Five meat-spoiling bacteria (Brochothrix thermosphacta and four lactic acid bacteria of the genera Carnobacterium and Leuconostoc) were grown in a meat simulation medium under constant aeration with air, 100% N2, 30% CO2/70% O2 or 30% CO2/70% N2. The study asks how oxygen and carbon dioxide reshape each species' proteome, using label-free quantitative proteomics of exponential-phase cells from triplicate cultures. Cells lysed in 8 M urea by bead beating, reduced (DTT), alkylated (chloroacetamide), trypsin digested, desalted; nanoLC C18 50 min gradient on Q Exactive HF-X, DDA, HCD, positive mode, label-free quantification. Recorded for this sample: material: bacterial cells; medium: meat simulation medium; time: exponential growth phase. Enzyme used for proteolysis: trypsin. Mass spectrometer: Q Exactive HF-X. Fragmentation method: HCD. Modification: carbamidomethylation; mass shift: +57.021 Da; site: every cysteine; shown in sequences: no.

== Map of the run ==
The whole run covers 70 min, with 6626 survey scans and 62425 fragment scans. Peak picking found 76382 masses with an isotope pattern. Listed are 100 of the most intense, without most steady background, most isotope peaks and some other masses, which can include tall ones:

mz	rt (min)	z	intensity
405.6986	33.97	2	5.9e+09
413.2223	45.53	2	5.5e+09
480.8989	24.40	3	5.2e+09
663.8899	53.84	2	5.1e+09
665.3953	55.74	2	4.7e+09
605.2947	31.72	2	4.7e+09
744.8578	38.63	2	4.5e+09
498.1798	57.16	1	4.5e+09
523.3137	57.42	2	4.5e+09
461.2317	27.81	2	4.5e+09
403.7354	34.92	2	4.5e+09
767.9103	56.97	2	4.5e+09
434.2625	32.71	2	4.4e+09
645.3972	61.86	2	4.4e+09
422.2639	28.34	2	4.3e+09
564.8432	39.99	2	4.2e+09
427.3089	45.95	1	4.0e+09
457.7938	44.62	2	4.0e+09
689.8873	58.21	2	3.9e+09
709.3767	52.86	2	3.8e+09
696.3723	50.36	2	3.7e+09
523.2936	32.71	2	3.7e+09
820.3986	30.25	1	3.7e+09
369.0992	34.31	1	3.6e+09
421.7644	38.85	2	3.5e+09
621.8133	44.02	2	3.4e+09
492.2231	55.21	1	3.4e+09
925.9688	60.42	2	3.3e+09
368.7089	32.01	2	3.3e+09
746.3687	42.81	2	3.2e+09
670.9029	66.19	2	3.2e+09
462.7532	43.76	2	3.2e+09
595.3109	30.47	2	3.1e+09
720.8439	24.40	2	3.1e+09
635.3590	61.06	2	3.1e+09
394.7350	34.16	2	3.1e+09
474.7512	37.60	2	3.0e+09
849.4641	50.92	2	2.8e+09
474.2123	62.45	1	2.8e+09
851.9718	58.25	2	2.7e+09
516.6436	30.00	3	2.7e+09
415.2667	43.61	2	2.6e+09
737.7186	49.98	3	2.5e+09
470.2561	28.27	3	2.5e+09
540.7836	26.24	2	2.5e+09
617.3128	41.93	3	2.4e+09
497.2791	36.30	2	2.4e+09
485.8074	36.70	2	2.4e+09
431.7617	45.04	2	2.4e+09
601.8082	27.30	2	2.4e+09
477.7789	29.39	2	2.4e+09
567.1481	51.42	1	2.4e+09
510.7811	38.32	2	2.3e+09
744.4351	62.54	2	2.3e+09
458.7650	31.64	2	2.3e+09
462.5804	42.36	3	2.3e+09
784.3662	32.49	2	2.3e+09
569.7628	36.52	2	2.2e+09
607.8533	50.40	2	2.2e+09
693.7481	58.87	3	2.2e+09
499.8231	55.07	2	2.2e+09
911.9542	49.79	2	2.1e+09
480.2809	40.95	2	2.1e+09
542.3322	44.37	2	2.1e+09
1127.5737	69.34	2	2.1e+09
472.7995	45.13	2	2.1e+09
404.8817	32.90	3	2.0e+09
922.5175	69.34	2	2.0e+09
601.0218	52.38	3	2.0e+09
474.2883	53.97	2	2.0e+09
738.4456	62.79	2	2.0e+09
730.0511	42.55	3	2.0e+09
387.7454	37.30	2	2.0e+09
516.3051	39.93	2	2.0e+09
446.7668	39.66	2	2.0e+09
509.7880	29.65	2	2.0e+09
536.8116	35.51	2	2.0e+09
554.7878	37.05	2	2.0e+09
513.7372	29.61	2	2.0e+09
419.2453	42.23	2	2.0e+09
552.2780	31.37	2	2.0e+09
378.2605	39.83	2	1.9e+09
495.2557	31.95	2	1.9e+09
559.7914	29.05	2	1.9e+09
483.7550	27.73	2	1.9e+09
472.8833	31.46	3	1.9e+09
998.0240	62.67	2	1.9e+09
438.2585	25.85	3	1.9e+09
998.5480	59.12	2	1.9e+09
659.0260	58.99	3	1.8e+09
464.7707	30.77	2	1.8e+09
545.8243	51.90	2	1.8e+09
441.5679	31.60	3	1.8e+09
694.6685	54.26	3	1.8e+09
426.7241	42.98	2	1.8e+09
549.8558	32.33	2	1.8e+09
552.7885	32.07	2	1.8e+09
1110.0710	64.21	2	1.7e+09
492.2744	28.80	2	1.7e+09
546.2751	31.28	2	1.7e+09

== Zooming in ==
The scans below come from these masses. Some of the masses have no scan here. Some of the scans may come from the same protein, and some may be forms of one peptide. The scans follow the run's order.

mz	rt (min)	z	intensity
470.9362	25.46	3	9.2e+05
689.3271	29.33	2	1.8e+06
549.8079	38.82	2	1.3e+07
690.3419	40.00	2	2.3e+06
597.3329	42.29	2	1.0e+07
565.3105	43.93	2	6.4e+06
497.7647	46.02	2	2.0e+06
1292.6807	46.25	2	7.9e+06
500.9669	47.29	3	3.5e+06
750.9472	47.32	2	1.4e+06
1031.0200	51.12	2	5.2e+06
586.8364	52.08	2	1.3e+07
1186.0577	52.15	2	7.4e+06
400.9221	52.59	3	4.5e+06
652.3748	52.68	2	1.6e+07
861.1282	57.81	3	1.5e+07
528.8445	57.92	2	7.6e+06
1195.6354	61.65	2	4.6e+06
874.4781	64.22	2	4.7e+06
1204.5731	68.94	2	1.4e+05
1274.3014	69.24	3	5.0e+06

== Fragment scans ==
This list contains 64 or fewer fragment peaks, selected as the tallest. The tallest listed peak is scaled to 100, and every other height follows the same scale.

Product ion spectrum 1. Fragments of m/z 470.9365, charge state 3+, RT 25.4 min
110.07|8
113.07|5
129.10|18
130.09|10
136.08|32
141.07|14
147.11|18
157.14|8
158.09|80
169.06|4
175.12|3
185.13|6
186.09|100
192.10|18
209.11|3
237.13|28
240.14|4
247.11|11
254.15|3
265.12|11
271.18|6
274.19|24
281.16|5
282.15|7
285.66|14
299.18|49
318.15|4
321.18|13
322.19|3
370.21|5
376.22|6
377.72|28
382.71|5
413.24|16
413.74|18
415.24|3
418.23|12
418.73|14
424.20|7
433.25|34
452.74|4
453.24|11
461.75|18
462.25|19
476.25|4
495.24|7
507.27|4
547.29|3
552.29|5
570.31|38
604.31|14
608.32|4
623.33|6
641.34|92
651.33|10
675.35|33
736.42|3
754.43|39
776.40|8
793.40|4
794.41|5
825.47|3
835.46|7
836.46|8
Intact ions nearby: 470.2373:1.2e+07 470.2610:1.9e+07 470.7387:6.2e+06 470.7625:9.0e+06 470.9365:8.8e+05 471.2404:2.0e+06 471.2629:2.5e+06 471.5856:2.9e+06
Leading candidate: unidentified

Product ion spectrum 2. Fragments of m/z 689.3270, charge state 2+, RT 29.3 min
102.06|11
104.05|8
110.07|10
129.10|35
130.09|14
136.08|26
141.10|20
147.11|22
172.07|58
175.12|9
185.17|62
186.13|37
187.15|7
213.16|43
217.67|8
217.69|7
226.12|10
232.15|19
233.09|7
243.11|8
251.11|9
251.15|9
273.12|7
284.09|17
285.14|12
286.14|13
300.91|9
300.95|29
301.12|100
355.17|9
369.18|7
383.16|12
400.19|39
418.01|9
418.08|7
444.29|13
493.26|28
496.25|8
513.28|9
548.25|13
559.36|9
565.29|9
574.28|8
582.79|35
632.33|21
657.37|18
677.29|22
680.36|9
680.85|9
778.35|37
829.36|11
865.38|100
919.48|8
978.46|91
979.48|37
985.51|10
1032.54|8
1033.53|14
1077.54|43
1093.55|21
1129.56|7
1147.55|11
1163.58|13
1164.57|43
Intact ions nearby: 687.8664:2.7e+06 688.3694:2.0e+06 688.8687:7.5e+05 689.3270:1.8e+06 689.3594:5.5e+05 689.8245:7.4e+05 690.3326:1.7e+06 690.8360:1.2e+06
Leading candidate: NGEVLSTESNDGR
Confidence: 99%
Other possibilities: none in contention
Protein: O-methyltransferase (RAK27_04150, A0AAW9K6A8)
What each peak is: 102.06 imm(E); 172.07 b2; 175.12 y1; 232.15 y2; 273.12 a3; 284.09 b3-NH3; 286.14 int(GEV); 301.12 b3; 383.16 b4-NH3; 400.19 b4; 496.25 b5-NH3; 548.25 y5; 677.29 y6; 778.35 y7; 865.38 y8; 978.46 y9; 1077.54 y10

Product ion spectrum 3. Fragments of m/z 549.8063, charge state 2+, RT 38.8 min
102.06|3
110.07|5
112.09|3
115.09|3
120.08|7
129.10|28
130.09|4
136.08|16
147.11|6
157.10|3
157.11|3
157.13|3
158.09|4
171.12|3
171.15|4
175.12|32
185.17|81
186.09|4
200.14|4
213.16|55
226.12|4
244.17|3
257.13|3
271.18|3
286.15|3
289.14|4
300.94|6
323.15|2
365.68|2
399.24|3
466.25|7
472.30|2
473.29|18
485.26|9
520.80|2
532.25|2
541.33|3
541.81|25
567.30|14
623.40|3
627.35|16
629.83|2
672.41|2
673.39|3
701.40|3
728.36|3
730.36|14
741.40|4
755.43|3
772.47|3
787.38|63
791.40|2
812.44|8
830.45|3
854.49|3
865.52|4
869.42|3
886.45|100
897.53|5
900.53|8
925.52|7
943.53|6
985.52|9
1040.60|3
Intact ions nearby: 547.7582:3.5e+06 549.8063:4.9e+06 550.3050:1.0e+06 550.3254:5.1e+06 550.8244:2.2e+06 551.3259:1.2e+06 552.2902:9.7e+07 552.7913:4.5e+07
Leading candidate: IVVGYTYQR
Confidence: 99%
Other possibilities: none in contention
Protein: Formate--tetrahydrofolate ligase (fhs, A0AAW9K735)
What each peak is: 112.09 imm(R-NH3); 129.10 int(VG-CO); 136.08 imm(Y); 157.10 int(VG); 157.11 y1-H2O; 158.09 y1-NH3; 175.12 y1; 185.17 a2; 213.16 b2; 286.15 y2-NH3; 365.68 y5 2+; 466.25 y3; 567.30 y4; 730.36 y5; 787.38 y6; 869.42 y7-NH3; 886.45 y7; 985.52 y8
Likely interfering peptide: RLELDNAIR, charge 2, m/z 550.32; its peaks: 399.24 b3; 473.29 y4; 627.35 b5; 701.40 y6; 741.40 b6; 812.44 b7; 830.45 y7; 925.52 b8; 943.53 y8

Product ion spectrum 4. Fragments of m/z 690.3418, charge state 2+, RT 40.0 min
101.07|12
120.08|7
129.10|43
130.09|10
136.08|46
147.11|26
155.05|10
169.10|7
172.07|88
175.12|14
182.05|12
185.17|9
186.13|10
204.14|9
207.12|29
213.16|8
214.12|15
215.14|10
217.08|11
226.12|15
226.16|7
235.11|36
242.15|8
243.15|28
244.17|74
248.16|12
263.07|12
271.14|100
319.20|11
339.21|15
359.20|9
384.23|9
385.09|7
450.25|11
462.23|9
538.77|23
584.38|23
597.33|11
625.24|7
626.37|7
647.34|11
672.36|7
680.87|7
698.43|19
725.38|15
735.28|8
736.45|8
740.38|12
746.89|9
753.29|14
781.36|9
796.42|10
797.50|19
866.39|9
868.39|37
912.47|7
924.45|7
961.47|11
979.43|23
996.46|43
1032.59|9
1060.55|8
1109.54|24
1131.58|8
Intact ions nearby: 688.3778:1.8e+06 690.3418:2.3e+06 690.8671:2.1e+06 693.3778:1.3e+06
Leading candidate: GNVIQSYQMDPK
Confidence: 99%
Other possibilities: none in contention
Protein: MFS transporter (RAK27_15415, A0AAW9JWN6)
What each peak is: 101.07 imm(Q); 129.10 y1-H2O; 130.09 y1-NH3; 136.08 imm(Y); 147.11 y1; 155.05 b2-NH3; 172.07 b2; 185.17 int(VI-CO); 186.13 int(NV-CO); 213.16 int(VI); 214.12 int(NV); 226.16 y2-H2O; 242.15 int(IQ); 243.15 a3; 244.17 y2; 271.14 b3; 359.20 y3; 384.23 b4; 781.36 y6; 868.39 y7; 979.43 y8-NH3; 996.46 y8; 1109.54 y9

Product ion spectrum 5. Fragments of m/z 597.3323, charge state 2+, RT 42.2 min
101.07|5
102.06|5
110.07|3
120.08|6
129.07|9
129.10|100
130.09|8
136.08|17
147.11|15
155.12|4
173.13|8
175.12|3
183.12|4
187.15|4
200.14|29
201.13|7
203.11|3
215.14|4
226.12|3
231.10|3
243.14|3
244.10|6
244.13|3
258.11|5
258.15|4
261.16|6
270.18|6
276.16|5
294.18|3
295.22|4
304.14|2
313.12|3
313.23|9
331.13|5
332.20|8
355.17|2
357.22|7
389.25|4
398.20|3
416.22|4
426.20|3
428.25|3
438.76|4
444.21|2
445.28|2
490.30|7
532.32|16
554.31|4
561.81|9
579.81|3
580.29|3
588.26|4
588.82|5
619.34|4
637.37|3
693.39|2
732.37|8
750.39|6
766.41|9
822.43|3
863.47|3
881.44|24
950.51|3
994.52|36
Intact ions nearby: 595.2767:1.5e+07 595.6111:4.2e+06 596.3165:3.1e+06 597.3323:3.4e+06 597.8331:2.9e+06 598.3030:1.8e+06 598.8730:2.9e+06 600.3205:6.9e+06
Leading candidate: AKIDFETLEK
Confidence: 99%
Other possibilities: none in contention
Protein: Formate--tetrahydrofolate ligase (fhs, A0AAW9K735)
What each peak is: 102.06 imm(E); 120.08 imm(F); 129.10 y1-H2O; 130.09 y1-NH3; 147.11 y1; 183.12 b2-NH3; 200.14 b2; 258.15 y2-H2O; 276.16 y2; 295.22 b3-H2O; 313.23 b3; 389.25 y3; 428.25 b4; 490.30 y4; 561.81 y9 2+; 588.82 precursor-NH3 2+; 619.34 y5; 766.41 y6; 881.44 y7; 994.52 y8

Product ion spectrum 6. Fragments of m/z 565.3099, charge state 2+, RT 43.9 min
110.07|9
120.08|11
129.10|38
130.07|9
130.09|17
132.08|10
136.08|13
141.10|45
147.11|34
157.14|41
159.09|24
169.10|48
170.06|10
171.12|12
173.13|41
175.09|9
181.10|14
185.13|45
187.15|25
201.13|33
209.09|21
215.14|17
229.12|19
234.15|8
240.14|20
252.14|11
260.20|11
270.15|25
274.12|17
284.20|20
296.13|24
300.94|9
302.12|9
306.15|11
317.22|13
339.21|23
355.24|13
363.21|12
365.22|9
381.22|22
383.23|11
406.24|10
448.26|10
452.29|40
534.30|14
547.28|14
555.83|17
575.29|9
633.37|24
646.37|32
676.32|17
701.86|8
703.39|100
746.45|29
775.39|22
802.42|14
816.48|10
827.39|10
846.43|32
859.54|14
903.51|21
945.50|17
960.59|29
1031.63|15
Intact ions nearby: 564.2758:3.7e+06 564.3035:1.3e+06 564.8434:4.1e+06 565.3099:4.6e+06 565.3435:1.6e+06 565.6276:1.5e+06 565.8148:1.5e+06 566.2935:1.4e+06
Leading candidate: EPSLGPTMGIK
Confidence: 99%
Other possibilities: none in contention
Protein: Formate--tetrahydrofolate ligase (fhs, A0AAW9K735)
What each peak is: 129.10 y1-H2O; 130.09 y1-NH3; 147.11 y1; 209.09 b2-H2O; 260.20 y2; 296.13 b3-H2O; 317.22 y3; 448.26 y4; 646.37 y6; 703.39 y7; 816.48 y8; 903.51 y9
Likely interfering peptide: ALVAVEGDIDK, charge 2, m/z 565.32; its peaks: 185.13 b2; 284.20 b3; 355.24 b4; 547.28 y5; 676.32 y6; 775.39 y7; 846.43 y8; 945.50 y9

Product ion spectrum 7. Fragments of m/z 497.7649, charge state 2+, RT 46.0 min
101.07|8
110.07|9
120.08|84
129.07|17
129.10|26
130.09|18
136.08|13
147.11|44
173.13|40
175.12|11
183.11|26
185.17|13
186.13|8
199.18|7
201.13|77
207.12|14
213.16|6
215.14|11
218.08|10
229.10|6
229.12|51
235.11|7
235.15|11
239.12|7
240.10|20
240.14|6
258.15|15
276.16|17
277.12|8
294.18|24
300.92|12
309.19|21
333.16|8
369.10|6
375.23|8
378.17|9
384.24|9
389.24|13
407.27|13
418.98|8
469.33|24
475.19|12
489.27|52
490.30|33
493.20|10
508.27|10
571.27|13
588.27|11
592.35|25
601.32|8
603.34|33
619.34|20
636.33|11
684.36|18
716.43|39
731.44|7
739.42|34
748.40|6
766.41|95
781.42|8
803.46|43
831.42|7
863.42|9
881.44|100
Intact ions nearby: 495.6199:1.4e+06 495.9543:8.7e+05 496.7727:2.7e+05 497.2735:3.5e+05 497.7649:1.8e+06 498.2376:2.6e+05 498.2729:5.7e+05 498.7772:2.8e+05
Against scan 5, the neutral mass is about 199.13 Da lighter. Recurring here: scan 5's y1, y2, y3, y4, y5, y6 and y7. Shifted by that mass: scan 5's b4 to 229.12 (b2 here).
Leading candidate: IDFETLEK
Confidence: 99%
Other possibilities: none in contention
Protein: Formate--tetrahydrofolate ligase (fhs, A0AAW9K735)
What each peak is: 120.08 imm(F); 129.10 y1-H2O; 130.09 y1-NH3; 147.11 y1; 201.13 a2; 215.14 int(TL); 229.12 b2; 258.15 y2-H2O; 276.16 y2; 277.12 int(FE); 378.17 int(FET); 389.24 y3; 490.30 y4; 493.20 int(DFET); 588.27 b5-H2O; 619.34 y5; 748.40 y6-H2O; 766.41 y6; 863.42 y7-H2O; 881.44 y7

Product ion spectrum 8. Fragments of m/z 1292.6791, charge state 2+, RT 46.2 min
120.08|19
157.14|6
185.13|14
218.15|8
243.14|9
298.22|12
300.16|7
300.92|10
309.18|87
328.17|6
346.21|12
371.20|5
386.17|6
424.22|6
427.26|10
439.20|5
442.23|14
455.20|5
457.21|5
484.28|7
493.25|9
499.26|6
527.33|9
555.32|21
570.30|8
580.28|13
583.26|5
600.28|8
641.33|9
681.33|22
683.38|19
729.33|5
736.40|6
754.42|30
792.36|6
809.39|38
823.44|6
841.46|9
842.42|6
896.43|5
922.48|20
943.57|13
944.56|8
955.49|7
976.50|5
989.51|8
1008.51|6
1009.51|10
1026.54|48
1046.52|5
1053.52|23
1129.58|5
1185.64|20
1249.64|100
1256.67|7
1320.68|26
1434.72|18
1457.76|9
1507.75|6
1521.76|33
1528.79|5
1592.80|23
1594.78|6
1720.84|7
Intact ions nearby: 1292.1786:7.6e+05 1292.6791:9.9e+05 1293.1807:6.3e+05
Leading candidate: no reliable match

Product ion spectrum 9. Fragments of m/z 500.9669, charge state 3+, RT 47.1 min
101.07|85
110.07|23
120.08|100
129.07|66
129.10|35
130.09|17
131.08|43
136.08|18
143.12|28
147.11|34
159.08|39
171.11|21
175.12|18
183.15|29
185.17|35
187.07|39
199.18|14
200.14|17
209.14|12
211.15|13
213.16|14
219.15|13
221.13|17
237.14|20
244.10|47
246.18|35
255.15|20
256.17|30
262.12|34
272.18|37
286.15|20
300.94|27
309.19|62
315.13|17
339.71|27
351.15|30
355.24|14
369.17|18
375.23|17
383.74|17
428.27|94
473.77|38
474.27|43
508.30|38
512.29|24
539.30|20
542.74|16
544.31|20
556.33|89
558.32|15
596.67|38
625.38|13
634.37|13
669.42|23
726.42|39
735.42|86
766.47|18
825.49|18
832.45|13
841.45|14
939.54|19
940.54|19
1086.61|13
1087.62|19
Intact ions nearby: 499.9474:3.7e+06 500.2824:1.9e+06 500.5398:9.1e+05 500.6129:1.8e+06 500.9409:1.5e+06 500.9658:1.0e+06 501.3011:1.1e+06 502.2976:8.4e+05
Leading candidate: HVTIGLGGPLQGVPR
Confidence: 99%
Other possibilities: none in contention
Protein: Formate--tetrahydrofolate ligase (fhs, A0AAW9K735)
What each peak is: 101.07 imm(Q); 110.07 imm(H); 175.12 y1; 209.14 a2; 237.14 b2; 255.15 y2-NH3; 272.18 y2; 339.71 b7 2+; 375.23 y7-NH3 2+; 383.74 y7 2+; 428.27 y4; 508.30 b5; 539.30 y5-NH3; 556.33 y5; 669.42 y6; 735.42 b8; 766.47 y7
Likely interfering peptide: GADAVFNVTIHEVK, charge 3, m/z 500.61; its peaks: 129.07 b2; 147.11 y1; 244.10 b3; 246.18 y2; 315.13 b4; 512.29 y4; 625.38 y5; 726.42 y6; 825.49 y7; 939.54 y8; 1086.61 y9

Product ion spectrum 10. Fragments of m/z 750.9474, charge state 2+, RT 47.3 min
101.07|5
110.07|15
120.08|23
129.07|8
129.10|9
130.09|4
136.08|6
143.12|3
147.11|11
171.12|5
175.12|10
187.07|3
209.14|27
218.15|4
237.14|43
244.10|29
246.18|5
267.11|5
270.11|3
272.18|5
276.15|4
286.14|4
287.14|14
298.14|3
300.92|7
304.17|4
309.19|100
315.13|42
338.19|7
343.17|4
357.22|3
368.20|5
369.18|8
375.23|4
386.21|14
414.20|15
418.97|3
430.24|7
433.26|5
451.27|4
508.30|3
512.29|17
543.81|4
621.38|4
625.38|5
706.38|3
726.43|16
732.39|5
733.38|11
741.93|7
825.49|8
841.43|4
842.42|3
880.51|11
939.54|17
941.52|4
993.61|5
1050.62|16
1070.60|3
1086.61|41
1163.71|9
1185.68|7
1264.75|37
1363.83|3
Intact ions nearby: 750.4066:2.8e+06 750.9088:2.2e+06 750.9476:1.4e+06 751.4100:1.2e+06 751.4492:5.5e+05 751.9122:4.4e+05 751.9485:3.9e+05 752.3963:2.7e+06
Same neutral mass as scan 9, at another charge and at about the same time. The peaks in common include scan 9's b2, b5, y1 and y2.
Leading candidate: HVTIGLGGPLQGVPR
Confidence: 99%
Other possibilities: none in contention
Protein: Formate--tetrahydrofolate ligase (fhs, A0AAW9K735)
What each peak is: 101.07 imm(Q); 110.07 imm(H); 175.12 y1; 209.14 a2; 237.14 b2; 272.18 y2; 338.19 b3; 375.23 y7-NH3 2+; 433.26 b4-H2O; 451.27 b4; 508.30 b5; 621.38 b6; 880.51 y9; 993.61 y10; 1050.62 y11; 1163.71 y12; 1264.75 y13; 1363.83 y14
Likely interfering peptide: GADAVFNVTIHEVK, charge 2, m/z 750.41; its peaks: 129.07 b2; 147.11 y1; 244.10 b3; 246.18 y2; 315.13 b4; 414.20 b5; 512.29 y4; 625.38 y5; 726.43 y6; 825.49 y7; 939.54 y8; 1086.61 y9; 1185.68 y10

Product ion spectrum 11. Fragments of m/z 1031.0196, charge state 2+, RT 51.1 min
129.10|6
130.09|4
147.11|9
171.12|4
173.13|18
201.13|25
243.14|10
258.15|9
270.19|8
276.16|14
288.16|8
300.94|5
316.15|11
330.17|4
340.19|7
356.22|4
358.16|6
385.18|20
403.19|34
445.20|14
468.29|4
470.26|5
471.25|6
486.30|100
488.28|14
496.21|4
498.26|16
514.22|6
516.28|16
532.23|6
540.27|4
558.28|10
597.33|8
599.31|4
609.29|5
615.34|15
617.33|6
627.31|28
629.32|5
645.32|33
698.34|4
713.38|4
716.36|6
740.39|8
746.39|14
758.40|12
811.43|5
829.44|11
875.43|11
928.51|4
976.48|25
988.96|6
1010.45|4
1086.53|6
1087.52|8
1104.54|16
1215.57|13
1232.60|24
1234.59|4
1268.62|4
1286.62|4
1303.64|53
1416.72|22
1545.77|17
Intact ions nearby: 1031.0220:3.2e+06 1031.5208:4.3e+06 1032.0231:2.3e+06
Leading candidate: SLSDIEIAQQTEMEPIEK
Confidence: 99%
Other possibilities: none in contention
Protein: Formate--tetrahydrofolate ligase (fhs, A0AAW9K735)
What each peak is: 129.10 y1-H2O; 130.09 y1-NH3; 147.11 y1; 173.13 a2; 201.13 b2; 243.14 int(IE); 258.15 y2-H2O; 276.16 y2; 288.16 b3; 316.15 int(LSD); 340.19 int(EPI); 356.22 int(IEI); 385.18 b4-H2O; 403.19 b4; 445.20 int(SDIE); 468.29 y4-H2O; 471.25 int(DIEI); 486.30 y4; 488.28 a5; 498.26 b5-H2O; 516.28 b5; 597.33 y5-H2O; 615.34 y5; 617.33 a6; 627.31 b6-H2O; 645.32 b6; 740.39 b7-H2O; 746.39 y6; 758.40 b7; 811.43 b8-H2O; 829.44 b8; 875.43 y7; 976.48 y8; 1086.53 y9-H2O; 1087.52 y9-NH3; 1104.54 y9; 1215.57 y10-NH3; 1232.60 y10; 1286.62 y11-NH3; 1303.64 y11; 1416.72 y12; 1545.77 y13

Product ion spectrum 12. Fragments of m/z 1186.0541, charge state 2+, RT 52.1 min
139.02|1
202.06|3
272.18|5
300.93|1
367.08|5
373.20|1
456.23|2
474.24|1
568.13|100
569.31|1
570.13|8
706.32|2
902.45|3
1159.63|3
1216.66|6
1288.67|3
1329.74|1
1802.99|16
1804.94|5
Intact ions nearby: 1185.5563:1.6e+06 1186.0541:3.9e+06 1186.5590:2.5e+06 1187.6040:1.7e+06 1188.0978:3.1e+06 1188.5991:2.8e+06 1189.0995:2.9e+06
Leading candidate: unknown

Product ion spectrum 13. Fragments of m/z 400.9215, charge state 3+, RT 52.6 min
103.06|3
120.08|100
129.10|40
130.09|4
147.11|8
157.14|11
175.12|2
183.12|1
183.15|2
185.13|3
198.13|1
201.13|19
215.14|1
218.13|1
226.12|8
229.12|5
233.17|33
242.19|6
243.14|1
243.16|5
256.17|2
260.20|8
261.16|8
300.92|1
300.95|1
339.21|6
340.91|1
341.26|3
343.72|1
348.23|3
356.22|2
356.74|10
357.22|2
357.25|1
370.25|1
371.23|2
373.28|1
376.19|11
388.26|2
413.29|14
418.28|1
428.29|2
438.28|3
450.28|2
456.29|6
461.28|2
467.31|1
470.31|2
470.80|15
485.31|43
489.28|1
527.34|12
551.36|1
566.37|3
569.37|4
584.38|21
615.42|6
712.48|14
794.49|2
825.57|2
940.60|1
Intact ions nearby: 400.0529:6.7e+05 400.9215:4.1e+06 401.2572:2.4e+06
Leading candidate: FLDIKVPQLK
Confidence: 99%
Other possibilities: none in contention
Protein: Formate--tetrahydrofolate ligase (fhs, A0AAW9K735)
What each peak is: 120.08 imm(F); 129.10 y1-H2O; 130.09 y1-NH3; 147.11 y1; 198.13 int(PQ-CO); 201.13 int(LD-CO); 226.12 int(PQ); 229.12 int(LD); 233.17 a2; 242.19 y2-H2O; 243.16 y4 2+; 260.20 y2; 261.16 b2; 339.21 int(PQL); 341.26 int(IKV); 348.23 y6-NH3 2+; 356.74 y6 2+; 357.22 int(DIK); 370.25 y3-H2O; 371.23 y3-NH3; 376.19 b3; 388.26 y3; 413.29 y7 2+; 438.28 int(VPQL); 456.29 int(DIKV); 461.28 a4; 467.31 y4-H2O; 470.31 int(LDIK); 470.80 y8 2+; 485.31 y4; 489.28 b4; 527.34 y9 2+; 584.38 y5; 712.48 y6; 825.57 y7; 940.60 y8

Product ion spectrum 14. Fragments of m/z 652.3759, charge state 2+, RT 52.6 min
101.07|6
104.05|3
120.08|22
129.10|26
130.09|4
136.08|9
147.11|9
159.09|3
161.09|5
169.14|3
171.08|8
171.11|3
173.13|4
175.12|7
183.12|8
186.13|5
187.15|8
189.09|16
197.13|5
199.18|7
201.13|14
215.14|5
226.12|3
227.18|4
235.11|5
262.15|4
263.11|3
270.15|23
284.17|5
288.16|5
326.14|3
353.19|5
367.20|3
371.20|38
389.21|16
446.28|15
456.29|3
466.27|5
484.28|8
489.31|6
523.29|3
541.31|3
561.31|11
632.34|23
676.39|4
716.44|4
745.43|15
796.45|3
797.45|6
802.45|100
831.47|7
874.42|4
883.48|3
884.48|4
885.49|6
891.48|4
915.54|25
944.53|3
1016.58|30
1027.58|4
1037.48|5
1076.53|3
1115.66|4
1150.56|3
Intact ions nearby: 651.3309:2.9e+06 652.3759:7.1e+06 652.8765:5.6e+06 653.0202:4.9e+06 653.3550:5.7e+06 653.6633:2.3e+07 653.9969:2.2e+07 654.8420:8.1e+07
Leading candidate: STVTIGLADALSR
Confidence: 99%
Other possibilities: none in contention
Protein: Formate--tetrahydrofolate ligase (fhs, A0AAW9K735)
What each peak is: 161.09 a2; 171.08 b2-H2O; 171.11 int(IG); 173.13 int(TV-CO); 175.12 y1; 183.12 int(TV-H2O); 187.15 int(TI-CO); 189.09 b2; 197.13 int(TI-H2O); 201.13 int(TV); 215.14 int(TI); 262.15 y2; 270.15 b3-H2O; 288.16 b3; 371.20 b4-H2O; 389.21 b4; 446.28 y4; 484.28 b5-H2O; 541.31 b6-H2O; 561.31 y5; 632.34 y6; 745.43 y7; 802.45 y8; 915.54 y9; 1016.58 y10; 1115.66 y11

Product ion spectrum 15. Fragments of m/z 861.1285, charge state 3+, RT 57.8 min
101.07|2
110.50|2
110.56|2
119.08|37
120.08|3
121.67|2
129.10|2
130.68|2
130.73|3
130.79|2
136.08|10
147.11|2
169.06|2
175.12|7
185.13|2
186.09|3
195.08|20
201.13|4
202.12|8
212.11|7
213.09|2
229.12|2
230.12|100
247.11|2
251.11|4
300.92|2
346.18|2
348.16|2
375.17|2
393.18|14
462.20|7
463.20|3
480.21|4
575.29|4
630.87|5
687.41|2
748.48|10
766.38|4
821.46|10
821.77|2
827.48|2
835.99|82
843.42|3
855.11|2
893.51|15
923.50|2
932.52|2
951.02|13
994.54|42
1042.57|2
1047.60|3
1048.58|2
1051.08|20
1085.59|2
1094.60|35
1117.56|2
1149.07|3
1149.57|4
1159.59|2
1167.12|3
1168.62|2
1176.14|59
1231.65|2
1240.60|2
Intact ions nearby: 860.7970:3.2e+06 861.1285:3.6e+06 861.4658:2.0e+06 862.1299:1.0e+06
Leading candidate: TQYSLSDDPSLLGRPSDFIVTIR isolated at M+1
Confidence: 99%
Other possibilities: none in contention
Protein: Formate--tetrahydrofolate ligase (fhs, A0AAW9K735)
What each peak is: 101.07 imm(Q); 120.08 imm(F); 136.08 imm(Y); 175.12 y1; 201.13 int(SL); 202.12 a2; 212.11 b2-H2O; 213.09 b2-NH3; 230.12 b2; 251.11 int(YS); 375.17 b3-H2O; 393.18 b3; 462.20 b4-H2O; 480.21 b4; 575.29 b5-H2O; 630.87 y11 2+; 687.41 y12 2+; 748.48 y6; 827.48 y15-NH3 2+; 835.99 y15 2+; 855.11 precursor-NH3 3+; 893.51 y16 2+; 951.02 y17 2+; 994.54 y18 2+; 1042.57 y19-NH3 2+; 1047.60 y9; 1051.08 y19 2+; 1085.59 y20-H2O 2+; 1094.60 y20 2+; 1167.12 y21-H2O 2+; 1176.14 y21 2+; 1231.65 y22-NH3 2+

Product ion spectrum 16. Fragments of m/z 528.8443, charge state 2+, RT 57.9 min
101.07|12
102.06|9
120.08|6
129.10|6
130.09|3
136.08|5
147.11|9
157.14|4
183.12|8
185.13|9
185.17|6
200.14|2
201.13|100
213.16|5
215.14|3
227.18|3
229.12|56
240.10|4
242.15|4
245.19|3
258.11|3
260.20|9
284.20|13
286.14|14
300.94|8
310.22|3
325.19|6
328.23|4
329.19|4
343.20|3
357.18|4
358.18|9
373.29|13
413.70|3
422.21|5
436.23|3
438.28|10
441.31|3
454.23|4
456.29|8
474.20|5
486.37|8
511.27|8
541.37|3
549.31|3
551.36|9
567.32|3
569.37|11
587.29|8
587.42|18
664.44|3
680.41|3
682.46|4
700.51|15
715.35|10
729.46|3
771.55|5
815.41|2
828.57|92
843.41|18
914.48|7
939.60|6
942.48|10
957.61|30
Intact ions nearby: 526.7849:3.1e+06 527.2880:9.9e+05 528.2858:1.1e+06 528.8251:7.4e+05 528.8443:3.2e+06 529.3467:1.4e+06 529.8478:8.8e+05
Leading candidate: VEGALTLLLK
Confidence: 99%
Other possibilities: none in contention
Protein: Formate--tetrahydrofolate ligase (fhs, A0AAW9K735)
What each peak is: 102.06 imm(E); 129.10 y1-H2O; 130.09 y1-NH3; 147.11 y1; 157.14 int(AL-CO); 185.13 int(AL); 201.13 a2; 215.14 int(LT); 227.18 int(LL); 229.12 b2; 240.10 int(EGA-H2O); 242.15 int(GAL); 258.11 int(EGA); 260.20 y2; 286.14 b3; 310.22 int(LTL-H2O); 328.23 int(LTL); 329.19 a4; 343.20 int(GALT); 357.18 b4; 373.29 y3; 441.31 int(LTLL); 486.37 y4; 587.42 y5; 700.51 y6; 771.55 y7; 828.57 y8; 939.60 y9-H2O; 957.61 y9

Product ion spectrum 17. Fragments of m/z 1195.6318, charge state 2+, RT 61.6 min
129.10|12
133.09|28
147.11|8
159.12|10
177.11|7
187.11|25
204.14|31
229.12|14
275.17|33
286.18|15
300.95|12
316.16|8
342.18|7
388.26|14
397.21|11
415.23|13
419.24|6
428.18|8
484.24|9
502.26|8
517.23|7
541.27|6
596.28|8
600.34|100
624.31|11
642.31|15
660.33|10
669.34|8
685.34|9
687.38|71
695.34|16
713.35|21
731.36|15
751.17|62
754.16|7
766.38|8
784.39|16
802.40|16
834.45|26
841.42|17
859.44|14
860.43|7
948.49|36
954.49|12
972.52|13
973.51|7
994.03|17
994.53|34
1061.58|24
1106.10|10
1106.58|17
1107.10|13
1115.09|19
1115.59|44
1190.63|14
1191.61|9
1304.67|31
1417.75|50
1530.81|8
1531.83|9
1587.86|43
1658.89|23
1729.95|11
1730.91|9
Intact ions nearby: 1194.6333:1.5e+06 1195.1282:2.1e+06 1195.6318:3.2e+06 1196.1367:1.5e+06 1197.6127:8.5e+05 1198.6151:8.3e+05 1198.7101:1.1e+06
Leading candidate: no peptide assigned

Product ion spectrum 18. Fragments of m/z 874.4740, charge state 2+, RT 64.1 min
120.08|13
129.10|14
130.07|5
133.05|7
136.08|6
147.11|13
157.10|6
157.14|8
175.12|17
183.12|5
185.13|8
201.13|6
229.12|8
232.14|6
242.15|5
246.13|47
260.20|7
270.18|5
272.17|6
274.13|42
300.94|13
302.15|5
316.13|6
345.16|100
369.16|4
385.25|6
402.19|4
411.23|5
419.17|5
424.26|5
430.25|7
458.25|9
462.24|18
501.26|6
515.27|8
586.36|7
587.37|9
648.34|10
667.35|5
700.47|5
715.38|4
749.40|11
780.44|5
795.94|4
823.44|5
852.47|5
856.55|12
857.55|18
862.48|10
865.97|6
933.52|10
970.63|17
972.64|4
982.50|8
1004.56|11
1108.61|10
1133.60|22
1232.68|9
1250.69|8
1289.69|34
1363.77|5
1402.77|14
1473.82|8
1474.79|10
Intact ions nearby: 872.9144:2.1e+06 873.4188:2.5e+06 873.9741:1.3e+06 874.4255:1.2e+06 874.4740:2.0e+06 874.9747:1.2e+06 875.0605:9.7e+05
Leading candidate: CLALGVEAALTSVWEK isolated at M+1
Confidence: 99%
Other possibilities: none in contention
Protein: Formate--tetrahydrofolate ligase (fhs, A0AAW9K735)
What each peak is: 129.10 y1-H2O; 133.05 a1; 147.11 y1; 157.10 int(GV); 157.14 int(LA-CO); 185.13 int(LA); 201.13 int(VE-CO); 229.12 int(VE); 242.15 int(ALG); 246.13 a2; 270.18 int(LGV); 274.13 b2; 316.13 int(WE); 345.16 b3; 430.25 a4; 458.25 b4; 462.24 y3; 515.27 b5; 648.34 y5; 749.40 y6; 862.48 y7; 933.52 y8; 1004.56 y9; 1133.60 y10; 1232.68 y11; 1289.69 y12; 1402.77 y13; 1473.82 y14

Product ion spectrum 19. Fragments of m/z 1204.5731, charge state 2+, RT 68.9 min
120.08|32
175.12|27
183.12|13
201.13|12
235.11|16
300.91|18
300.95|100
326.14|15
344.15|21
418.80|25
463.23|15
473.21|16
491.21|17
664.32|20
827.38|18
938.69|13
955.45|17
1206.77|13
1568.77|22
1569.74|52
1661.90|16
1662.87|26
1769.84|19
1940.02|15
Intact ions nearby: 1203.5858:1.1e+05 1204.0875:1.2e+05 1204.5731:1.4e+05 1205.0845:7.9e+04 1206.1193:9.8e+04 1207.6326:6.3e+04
Leading candidate: unassigned

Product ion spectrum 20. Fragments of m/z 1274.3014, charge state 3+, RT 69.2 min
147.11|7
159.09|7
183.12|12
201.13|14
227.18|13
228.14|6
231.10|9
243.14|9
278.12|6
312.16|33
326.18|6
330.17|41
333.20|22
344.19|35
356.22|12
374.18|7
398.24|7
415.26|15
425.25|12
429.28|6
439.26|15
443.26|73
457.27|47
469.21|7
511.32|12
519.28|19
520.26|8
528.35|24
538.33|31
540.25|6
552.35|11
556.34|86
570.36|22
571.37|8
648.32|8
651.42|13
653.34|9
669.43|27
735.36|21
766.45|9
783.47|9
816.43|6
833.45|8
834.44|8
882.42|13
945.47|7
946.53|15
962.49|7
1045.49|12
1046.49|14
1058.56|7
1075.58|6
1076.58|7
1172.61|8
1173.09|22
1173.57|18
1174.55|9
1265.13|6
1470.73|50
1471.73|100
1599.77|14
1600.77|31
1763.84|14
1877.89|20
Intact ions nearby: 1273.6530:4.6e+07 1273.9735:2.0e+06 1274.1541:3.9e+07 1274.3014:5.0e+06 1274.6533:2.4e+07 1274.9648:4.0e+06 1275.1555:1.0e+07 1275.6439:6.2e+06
Leading candidate: no peptide assigned

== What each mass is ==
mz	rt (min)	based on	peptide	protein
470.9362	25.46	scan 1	unassigned	-
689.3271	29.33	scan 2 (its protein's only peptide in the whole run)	NGEVLSTESNDGR	O-methyltransferase (A0AAW9K6A8) (rests on one peptide)
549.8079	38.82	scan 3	IVVGYTYQR	fhs
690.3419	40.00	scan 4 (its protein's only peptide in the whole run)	GNVIQSYQMDPK	MFS transporter (A0AAW9JWN6) (rests on one peptide)
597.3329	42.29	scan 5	AKIDFETLEK	fhs
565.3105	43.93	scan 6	EPSLGPTMGIK	fhs
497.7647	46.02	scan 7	IDFETLEK	fhs
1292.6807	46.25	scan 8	unassigned	-
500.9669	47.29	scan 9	HVTIGLGGPLQGVPR	fhs
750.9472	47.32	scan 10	HVTIGLGGPLQGVPR	fhs
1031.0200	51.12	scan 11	SLSDIEIAQQTEMEPIEK	fhs
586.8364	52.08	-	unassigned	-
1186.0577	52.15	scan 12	unassigned	-
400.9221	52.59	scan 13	FLDIKVPQLK	fhs
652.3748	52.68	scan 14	STVTIGLADALSR	fhs
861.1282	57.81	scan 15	TQYSLSDDPSLLGRPSDFIVTIR isolated at M+1	fhs
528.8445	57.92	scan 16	VEGALTLLLK	fhs
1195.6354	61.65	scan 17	unassigned	-
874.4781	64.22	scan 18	CLALGVEAALTSVWEK isolated at M+1	fhs
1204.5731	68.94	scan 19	unassigned	-
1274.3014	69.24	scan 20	unassigned	-

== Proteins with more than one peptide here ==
- Scans 3, 5, 6, 7, 9, 10, 11, 13, 14, 15, 16 and 18: 11 peptides of Formate--tetrahydrofolate ligase (fhs, A0AAW9K735). These scans cover residues 2-19, 39-48, 73-85, 96-106, 177-191, 223-231, 241-250, 311-320, 397-412 and 490-512 of its 557 residues.